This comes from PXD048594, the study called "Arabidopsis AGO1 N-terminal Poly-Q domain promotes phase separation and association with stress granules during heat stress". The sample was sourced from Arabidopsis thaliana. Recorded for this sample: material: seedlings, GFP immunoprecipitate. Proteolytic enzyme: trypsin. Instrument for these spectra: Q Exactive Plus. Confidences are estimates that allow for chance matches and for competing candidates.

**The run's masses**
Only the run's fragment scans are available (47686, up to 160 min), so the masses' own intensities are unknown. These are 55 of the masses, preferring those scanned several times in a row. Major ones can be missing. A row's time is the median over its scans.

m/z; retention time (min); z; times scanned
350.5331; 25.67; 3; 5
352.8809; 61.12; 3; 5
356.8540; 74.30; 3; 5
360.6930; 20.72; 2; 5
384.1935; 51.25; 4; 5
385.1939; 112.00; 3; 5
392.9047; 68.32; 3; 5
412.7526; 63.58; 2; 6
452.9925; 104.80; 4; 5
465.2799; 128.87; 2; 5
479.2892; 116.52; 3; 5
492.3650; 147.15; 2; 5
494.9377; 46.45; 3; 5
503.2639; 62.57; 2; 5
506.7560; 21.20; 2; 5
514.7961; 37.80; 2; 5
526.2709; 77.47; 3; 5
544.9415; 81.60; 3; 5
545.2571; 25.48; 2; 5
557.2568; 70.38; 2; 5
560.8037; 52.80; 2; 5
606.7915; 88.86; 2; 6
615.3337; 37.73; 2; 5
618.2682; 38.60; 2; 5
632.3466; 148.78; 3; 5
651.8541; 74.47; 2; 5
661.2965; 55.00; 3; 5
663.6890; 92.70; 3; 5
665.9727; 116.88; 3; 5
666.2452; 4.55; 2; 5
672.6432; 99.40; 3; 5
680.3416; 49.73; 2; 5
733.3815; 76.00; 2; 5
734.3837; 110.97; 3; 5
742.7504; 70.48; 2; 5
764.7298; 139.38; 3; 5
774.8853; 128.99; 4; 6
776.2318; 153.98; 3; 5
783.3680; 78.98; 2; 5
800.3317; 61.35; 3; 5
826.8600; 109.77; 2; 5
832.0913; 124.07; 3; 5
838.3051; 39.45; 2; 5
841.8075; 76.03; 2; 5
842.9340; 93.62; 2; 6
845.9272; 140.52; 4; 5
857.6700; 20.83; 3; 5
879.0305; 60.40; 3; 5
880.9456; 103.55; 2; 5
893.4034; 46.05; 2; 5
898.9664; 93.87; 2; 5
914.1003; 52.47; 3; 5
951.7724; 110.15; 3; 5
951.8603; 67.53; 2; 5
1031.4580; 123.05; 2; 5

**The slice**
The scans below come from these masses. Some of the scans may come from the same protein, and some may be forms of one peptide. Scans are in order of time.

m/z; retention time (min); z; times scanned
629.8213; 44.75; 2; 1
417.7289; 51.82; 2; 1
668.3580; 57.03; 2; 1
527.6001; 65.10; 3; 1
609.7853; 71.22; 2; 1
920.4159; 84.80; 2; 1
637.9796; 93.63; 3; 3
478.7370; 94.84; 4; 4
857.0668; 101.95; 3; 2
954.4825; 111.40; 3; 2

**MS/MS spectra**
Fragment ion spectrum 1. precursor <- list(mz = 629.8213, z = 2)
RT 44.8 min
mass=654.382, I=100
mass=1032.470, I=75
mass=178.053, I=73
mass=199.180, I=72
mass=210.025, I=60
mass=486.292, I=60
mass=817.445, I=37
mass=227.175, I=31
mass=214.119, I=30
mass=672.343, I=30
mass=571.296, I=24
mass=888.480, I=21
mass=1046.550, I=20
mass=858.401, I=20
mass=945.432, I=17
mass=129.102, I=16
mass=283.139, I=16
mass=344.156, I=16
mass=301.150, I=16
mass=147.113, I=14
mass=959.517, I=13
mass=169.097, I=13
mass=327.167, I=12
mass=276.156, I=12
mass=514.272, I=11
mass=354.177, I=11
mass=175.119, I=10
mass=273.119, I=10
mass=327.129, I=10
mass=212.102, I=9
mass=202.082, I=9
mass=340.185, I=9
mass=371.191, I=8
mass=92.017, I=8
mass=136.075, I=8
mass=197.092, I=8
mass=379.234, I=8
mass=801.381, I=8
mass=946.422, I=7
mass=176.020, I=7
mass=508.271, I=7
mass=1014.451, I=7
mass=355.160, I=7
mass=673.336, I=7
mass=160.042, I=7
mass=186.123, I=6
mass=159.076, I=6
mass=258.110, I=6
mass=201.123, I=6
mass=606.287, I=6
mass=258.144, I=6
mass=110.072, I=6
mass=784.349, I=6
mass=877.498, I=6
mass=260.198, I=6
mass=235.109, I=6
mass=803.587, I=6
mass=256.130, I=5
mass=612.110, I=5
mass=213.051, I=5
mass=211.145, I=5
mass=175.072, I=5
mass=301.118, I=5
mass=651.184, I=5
Annotation: y10 at 1032.470; a2 at 199.180; b2 at 227.175; y6 at 672.343; y5 at 571.296; y8 at 858.401; y9 at 945.432; int GPQ at 283.139; y4 at 514.272; y1 at 175.119; y7 at 801.381; y10-H2O at 1014.451; y7-NH3 at 784.349; int TGP at 256.130
Candidate: LLSSGETGPQNR, 99%
Source protein: thiohydroximate-O-sulfate sulfate/sulfur-lyase (nitrile-forming) (AT9943_LOCUS10409, A0A7G2EIY8)

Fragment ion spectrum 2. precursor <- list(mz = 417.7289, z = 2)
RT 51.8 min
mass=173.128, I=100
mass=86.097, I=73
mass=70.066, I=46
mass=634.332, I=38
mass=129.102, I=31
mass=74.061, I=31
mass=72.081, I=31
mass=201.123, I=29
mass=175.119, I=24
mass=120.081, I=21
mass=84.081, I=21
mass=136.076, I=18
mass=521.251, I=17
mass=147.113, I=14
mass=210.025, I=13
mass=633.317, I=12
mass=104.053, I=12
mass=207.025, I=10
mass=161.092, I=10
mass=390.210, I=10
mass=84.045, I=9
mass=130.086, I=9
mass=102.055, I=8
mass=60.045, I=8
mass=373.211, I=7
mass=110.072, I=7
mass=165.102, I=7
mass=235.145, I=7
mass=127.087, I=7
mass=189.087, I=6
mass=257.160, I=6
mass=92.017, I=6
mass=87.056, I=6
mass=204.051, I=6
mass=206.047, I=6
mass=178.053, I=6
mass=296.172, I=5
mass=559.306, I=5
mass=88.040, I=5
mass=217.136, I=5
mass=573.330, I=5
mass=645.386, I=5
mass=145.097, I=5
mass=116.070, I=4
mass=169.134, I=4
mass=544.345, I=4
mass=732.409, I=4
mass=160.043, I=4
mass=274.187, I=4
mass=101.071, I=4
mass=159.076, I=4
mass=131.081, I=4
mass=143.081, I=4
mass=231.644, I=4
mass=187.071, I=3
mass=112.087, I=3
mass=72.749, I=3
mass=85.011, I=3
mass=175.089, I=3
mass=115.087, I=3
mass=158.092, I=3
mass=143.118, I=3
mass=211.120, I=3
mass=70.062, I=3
Annotation: a2 at 173.128; Imm-L/I at 86.097; y5 at 634.332; b2 at 201.123; y1 at 175.119; y4 at 521.251; Imm-M at 104.053; y3 at 390.210; Imm-Q-NH3 at 84.045; a1 at 60.045; Imm-Q at 101.071; Imm-R-NH3 at 112.087; y1-NH3 at 158.092
Candidate: SILMSQR, 98%
Source protein: Cellulose synthase (AT9943_LOCUS17311, A0A7G2F7Q9)

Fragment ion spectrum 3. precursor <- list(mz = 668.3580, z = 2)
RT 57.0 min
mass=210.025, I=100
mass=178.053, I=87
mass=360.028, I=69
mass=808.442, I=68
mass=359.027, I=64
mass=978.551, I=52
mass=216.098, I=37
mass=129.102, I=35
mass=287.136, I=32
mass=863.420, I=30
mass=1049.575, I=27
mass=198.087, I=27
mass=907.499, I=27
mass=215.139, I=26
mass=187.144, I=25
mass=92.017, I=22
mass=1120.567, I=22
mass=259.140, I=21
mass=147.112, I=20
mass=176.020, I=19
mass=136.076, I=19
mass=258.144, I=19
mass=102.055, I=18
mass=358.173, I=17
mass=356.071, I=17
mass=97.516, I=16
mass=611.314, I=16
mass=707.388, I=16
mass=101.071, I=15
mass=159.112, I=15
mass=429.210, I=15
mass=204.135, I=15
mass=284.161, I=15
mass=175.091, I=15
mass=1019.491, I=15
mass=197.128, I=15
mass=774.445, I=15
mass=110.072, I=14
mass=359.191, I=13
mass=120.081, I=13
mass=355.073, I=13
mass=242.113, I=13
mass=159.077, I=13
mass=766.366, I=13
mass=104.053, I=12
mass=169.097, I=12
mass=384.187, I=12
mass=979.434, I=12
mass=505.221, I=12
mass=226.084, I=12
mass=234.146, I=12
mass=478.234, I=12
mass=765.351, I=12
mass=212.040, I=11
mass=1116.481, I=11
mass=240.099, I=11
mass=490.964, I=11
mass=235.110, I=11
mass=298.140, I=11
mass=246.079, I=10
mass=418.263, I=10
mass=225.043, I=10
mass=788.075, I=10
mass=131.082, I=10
Annotation: y8 at 808.442; y10 at 978.551; b3 at 216.098; y1-H2O at 129.102; b4 at 287.136; y11 at 1049.575; b3-H2O at 198.087; y9 at 907.499; a4 at 259.140; y1 at 147.112; b5 at 358.173; b8-H2O at 611.314; y7 at 707.388; b6 at 429.210; int AVTS at 359.191; b2 at 159.077; y2 at 234.146; y4 at 418.263; a2 at 131.082
Candidate: ASGAAAVTSTTLASK, 99%
Source protein: Protein REDUCED CHLOROPLAST COVERAGE 3 (REC3, F4HZK4)

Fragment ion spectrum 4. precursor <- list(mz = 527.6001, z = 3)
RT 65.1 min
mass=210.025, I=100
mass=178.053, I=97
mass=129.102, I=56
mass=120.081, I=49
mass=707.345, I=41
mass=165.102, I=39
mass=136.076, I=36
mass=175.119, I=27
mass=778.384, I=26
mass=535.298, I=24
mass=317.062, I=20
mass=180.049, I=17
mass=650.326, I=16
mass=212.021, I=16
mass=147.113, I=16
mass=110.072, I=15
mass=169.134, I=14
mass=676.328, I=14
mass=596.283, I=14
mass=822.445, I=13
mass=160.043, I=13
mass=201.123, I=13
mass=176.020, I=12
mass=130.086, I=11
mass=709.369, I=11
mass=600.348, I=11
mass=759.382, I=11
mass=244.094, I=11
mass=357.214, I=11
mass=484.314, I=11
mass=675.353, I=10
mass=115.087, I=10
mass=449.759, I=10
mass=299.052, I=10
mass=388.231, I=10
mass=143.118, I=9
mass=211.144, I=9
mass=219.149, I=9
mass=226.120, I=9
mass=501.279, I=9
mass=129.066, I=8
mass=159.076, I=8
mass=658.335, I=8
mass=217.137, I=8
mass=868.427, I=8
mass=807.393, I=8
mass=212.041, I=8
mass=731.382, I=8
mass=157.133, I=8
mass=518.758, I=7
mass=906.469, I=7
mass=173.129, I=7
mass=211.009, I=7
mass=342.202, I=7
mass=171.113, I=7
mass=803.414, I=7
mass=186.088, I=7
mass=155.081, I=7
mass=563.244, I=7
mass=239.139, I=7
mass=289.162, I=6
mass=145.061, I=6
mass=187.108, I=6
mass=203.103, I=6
Annotation: Imm-F at 120.081; y6 at 707.345; y1 at 175.119; y7 at 778.384; y4 at 535.298; y5 at 650.326; int AGD at 244.094; b7 at 675.353; y3 at 388.231; a2 at 217.137; b8 at 803.414; y2 at 289.162
Candidate: IMKGSSAQAGDFVNR, 99%
Source protein: Cellulose synthase (AT9943_LOCUS17311, A0A7G2F7Q9)

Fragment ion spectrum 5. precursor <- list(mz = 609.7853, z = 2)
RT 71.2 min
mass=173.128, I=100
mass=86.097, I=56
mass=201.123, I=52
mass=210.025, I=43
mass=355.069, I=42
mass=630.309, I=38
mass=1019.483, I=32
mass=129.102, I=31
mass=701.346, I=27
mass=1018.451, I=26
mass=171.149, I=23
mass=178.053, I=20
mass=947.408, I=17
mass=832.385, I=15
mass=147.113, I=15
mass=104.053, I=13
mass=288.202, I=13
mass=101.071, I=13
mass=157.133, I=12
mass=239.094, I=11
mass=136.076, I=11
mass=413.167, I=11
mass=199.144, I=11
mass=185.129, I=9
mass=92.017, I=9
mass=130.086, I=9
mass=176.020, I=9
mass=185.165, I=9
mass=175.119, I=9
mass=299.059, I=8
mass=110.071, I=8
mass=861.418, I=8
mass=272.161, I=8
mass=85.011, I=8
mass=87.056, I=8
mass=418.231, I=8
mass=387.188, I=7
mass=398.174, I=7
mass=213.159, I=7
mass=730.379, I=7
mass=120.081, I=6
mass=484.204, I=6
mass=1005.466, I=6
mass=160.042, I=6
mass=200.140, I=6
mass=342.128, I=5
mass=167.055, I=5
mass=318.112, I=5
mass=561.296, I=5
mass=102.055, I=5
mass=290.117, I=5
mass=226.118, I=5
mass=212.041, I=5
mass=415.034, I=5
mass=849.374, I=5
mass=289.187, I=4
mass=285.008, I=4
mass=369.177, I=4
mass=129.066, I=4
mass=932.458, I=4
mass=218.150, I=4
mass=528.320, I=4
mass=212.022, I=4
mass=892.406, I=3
Annotation: a2 at 173.128; Imm-L/I at 86.097; b2 at 201.123; y6 at 630.309; y1-H2O at 129.102; y7 at 701.346; y10 at 1018.451; y9 at 947.408; y8 at 832.385; y1 at 147.113; Imm-M at 104.053; int LA-CO at 157.133; int APDE at 413.167; int LA at 185.129; y1-NH3 at 130.086; b3 at 272.161; y4 at 418.231; b4 at 387.188; int PDEAA at 484.204; y2-H2O at 200.140; int PDE at 342.128; int ADM at 318.112; Imm-E at 102.055; y3 at 289.187; b4-H2O at 369.177; y2 at 218.150
Candidate: SLADMAPDEAAK, 99%
Source protein: Obg-like ATPase 1 (YchF1, Q9SA73)

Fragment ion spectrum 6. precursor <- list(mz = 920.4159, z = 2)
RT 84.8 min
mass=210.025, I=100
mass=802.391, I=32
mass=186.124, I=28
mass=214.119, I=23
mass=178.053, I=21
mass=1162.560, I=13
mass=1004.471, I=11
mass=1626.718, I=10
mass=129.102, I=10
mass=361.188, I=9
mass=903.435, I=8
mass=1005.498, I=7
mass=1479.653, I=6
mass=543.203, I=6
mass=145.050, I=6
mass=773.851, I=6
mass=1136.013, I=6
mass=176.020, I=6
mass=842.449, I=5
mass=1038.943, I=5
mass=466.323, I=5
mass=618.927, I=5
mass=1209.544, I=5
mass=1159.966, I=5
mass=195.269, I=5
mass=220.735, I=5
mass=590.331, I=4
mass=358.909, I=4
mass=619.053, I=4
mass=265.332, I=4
Annotation: y7 at 802.391; a2 at 186.124; b2 at 214.119; y11 at 1162.560; y9 at 1004.471; y15 at 1626.718; y1-H2O at 129.102; b3 at 361.188; y8 at 903.435; y14 at 1479.653; int PDNTD at 543.203
Candidate: NVFSDDGTTTPDNTDLK, 90%
Source protein: Similarity to unknown protein (Q9LU52)

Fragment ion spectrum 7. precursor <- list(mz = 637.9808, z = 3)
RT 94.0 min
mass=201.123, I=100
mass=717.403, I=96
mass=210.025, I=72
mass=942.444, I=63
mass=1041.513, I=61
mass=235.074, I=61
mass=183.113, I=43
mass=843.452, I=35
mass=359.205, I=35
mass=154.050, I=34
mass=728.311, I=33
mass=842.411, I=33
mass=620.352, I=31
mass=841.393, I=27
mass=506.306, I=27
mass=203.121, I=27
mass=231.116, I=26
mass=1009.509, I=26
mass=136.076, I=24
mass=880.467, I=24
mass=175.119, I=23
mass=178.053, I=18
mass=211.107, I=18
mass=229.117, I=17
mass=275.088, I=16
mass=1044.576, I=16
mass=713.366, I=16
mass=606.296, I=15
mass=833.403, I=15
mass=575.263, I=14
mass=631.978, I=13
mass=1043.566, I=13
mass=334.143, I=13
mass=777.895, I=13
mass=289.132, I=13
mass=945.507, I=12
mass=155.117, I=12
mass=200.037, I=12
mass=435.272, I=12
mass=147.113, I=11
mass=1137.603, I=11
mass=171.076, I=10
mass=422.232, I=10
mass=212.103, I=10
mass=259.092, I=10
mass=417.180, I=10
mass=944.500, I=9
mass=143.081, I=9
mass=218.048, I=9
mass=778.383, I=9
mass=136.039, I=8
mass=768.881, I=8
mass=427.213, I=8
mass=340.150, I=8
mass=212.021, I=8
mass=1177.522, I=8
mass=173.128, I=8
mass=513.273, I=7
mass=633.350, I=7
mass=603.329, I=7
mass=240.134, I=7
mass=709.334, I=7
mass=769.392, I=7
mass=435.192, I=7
Annotation: a2 at 201.123; y6 at 717.403; y6^2+ at 359.205; y13^2+ at 842.411; y5 at 620.352; y4 at 506.306; y8 at 1009.509; Imm-Y at 136.076; y7 at 880.467; y1 at 175.119; b2-H2O at 211.107; b2 at 229.117; y11^2+ at 713.366; y13-H2O^2+ at 833.403; p-H2O^3+ at 631.978; y12^2+ at 777.895; int C[Carbamidomethyl]K at 289.132; y3 at 435.272; y9 at 1137.603; int PN at 212.103; int EE at 259.092; y12-H2O^2+ at 768.881; b3-H2O at 340.150; b9-H2O at 1177.522; y10^2+ at 633.350; y5-NH3 at 603.329
Candidate: EVEEC[Carbamidomethyl]KKEYPNAFIR, 99%
Source protein: Ribulose bisphosphate carboxylase small subunit 1A, chloroplastic (RBCS-1A, P10795)

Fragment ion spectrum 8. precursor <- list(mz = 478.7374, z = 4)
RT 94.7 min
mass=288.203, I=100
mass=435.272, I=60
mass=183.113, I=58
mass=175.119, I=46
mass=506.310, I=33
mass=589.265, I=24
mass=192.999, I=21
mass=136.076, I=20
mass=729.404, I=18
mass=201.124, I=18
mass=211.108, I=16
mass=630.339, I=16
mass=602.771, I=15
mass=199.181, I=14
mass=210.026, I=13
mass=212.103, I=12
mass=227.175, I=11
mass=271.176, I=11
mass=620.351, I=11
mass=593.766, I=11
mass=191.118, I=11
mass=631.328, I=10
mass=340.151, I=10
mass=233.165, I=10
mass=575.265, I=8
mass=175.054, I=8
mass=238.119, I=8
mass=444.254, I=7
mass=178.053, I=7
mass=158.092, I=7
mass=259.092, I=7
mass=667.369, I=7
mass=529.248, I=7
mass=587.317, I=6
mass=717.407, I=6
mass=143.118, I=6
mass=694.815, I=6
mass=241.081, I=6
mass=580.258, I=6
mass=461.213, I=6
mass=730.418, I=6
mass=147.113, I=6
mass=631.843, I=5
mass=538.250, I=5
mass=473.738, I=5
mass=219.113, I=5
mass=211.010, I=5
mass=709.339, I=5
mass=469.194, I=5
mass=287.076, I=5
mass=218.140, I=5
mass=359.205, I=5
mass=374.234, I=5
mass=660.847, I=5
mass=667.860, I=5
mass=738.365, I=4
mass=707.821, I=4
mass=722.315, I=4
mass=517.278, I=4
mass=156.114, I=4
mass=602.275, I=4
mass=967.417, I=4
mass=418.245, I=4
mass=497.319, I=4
The same neutral mass as scan 7, in a different charge state. The peaks in common include that scan's y1, y3, y4, y5, y6 and y6^2+.
Annotation: y2 at 288.203; y3 at 435.272; y1 at 175.119; y4 at 506.310; b9-H2O^2+ at 589.265; Imm-Y at 136.076; a2 at 201.124; b2-H2O at 211.108; int PN at 212.103; y2-NH3 at 271.176; y5 at 620.351; int AF-CO at 191.118; b3-H2O at 340.151; y1-NH3 at 158.092; int EE at 259.092; y6 at 717.407; b11-H2O^2+ at 694.815; int EE-H2O at 241.081; int AF at 219.113; b4-H2O at 469.194; y3^2+ at 218.140; y6^2+ at 359.205; y3-NH3 at 418.245
Candidate: EVEEC[Carbamidomethyl]KKEYPNAFIR, 90%
Source protein: Ribulose bisphosphate carboxylase small subunit 1A, chloroplastic (RBCS-1A, P10795)

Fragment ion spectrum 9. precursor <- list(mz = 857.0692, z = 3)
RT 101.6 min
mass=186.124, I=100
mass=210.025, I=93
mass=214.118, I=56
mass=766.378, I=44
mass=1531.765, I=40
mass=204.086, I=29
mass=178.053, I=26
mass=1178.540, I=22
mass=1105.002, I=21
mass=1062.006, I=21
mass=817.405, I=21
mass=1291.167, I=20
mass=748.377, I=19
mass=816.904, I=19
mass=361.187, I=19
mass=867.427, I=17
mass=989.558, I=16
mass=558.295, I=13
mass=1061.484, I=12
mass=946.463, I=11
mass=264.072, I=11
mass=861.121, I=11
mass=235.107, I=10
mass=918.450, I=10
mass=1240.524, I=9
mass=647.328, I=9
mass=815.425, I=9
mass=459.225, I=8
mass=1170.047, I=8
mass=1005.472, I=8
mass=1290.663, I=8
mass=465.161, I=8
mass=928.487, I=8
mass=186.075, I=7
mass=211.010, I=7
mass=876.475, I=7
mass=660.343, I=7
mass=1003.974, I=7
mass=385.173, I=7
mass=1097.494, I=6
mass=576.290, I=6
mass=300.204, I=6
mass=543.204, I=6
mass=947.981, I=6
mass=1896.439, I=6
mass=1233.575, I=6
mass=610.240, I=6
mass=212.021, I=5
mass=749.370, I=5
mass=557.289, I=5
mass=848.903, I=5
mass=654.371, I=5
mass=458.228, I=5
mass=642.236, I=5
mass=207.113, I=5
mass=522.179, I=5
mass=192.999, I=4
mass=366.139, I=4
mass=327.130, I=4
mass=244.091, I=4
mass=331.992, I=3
Against scan 6, this peptide measures about 729.37 Da heavier. Shared peaks include scan 6's b2 and b3. Moved by the same mass: that scan's y7 to 1531.765 (y14 here).
Annotation: a2 at 186.124; b2 at 214.118; y14^2+ at 766.378; y14 at 1531.765; y22^2+ at 1178.540; y21^2+ at 1105.002; y15^2+ 13C at 817.405; y7 at 748.377; y15^2+ at 816.904; b3 at 361.187; y16^2+ at 867.427; y9 at 989.558; b20^2+ at 1061.484; y18^2+ at 946.463; int FS at 235.107; y6 at 647.328; int FSDD at 465.161; y8 at 876.475; y12^2+ at 660.343; y19^2+ at 1003.974; y5 at 576.290; int PDNTD at 543.204; int FS-CO at 207.113; int PDN at 327.130
Candidate: NVFSDDGTTTPDNTDLKTAQAMAR, 99%
Source protein: Similarity to unknown protein (Q9LU52)

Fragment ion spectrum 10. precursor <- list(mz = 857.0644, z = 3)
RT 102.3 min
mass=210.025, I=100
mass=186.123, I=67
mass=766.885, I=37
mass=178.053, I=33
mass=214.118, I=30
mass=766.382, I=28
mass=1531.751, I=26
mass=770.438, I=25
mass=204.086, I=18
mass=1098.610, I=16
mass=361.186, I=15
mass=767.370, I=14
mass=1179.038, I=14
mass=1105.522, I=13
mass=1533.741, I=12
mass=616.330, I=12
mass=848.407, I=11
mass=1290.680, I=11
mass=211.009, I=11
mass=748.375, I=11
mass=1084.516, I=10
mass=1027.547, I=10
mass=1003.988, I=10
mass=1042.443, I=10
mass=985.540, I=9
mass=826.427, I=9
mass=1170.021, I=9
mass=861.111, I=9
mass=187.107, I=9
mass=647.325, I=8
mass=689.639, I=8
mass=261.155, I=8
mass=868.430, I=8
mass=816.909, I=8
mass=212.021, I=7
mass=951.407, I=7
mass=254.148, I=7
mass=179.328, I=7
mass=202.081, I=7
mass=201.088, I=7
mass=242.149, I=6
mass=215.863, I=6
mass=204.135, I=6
The same precursor as scan 9. The peaks in common include scan 9's b2, b3, y6, y7, y14, y14^2+, y15^2+ and y19^2+.
Annotation: a2 at 186.123; y14^2+ 13C at 766.885; b2 at 214.118; y14^2+ at 766.382; y14 at 1531.751; b3 at 361.186; y7 at 748.375; y19^2+ at 1003.988; y22-NH3^2+ at 1170.021; y6 at 647.325; y15^2+ at 816.909
Candidate: NVFSDDGTTTPDNTDLKTAQAMAR, 90%
Source protein: Similarity to unknown protein (Q9LU52)

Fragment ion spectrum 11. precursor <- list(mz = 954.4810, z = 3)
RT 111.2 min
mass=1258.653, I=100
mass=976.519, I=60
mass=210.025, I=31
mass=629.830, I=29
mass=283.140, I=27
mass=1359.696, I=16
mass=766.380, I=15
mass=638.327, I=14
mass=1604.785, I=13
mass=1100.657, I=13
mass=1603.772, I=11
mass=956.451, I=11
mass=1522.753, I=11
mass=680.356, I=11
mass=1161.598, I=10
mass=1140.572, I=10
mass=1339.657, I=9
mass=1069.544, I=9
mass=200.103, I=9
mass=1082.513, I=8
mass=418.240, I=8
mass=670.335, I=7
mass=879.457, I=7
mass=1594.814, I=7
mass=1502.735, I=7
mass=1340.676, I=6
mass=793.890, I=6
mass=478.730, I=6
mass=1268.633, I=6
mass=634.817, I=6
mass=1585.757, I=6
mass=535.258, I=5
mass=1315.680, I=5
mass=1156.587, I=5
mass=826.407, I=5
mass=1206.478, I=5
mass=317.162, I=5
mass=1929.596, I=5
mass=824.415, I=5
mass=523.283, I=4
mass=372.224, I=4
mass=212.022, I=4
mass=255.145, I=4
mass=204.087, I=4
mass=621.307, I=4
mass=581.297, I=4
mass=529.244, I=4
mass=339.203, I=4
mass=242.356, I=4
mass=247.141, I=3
Annotation: y12 at 1258.653; y9 at 976.519; y12^2+ at 629.830; int PGQ at 283.140; y13 at 1359.696; y7 at 766.380; y6 at 638.327; b16 13C at 1604.785; b16 at 1603.772; b10 at 956.451; y14 at 1522.753; y13^2+ at 680.356; y11 at 1161.598; b12 at 1140.572; b14 at 1339.657; b11 at 1069.544; int AQ at 200.103; y4 at 418.240; b14^2+ at 670.335; y8 at 879.457; b15 at 1502.735; b16-NH3^2+ at 793.890; b10^2+ at 478.730; b13 at 1268.633; b13^2+ at 634.817; b16-H2O at 1585.757; b3 at 317.162; y6-NH3 at 621.307; y5 at 581.297; b5 at 529.244; int QPI at 339.203
Candidate: MGKPDPSTAALAQAYTPGQPIQGYGVSR, 99%
Source protein: NADPH-dependent oxidoreductase 2-alkenal reductase (AER, Q39172)

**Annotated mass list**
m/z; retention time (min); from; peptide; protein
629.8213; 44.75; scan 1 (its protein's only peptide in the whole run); LLSSGETGPQNR; thiohydroximate-O-sulfate sulfate/sulfur-lyase (nitrile-forming) (A0A7G2EIY8) (rests on one peptide)
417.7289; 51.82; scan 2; SILMSQR; Cellulose synthase (A0A7G2F7Q9)
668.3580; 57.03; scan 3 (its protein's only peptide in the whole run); ASGAAAVTSTTLASK; REC3 (rests on one peptide)
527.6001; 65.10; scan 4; IMKGSSAQAGDFVNR; Cellulose synthase (A0A7G2F7Q9)
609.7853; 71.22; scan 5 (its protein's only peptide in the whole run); SLADMAPDEAAK; YchF1 (rests on one peptide)
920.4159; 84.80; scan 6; NVFSDDGTTTPDNTDLK; Similarity to unknown protein (Q9LU52)
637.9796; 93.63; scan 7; EVEEC[Carbamidomethyl]KKEYPNAFIR; RBCS-1A
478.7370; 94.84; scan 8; EVEEC[Carbamidomethyl]KKEYPNAFIR; RBCS-1A
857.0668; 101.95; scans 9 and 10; NVFSDDGTTTPDNTDLKTAQAMAR; Similarity to unknown protein (Q9LU52)
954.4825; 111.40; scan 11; MGKPDPSTAALAQAYTPGQPIQGYGVSR; AER

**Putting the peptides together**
- Scans 2 and 4: 2 peptides of Cellulose synthase (AT9943_LOCUS17311, A0A7G2F7Q9). These scans cover residues 67-81 and 1186-1192 of its 1557 residues.
- Scans 6, 9 and 10: 2 peptides of Similarity to unknown protein (Q9LU52). These scans cover residues 261-284 of its 391 residues.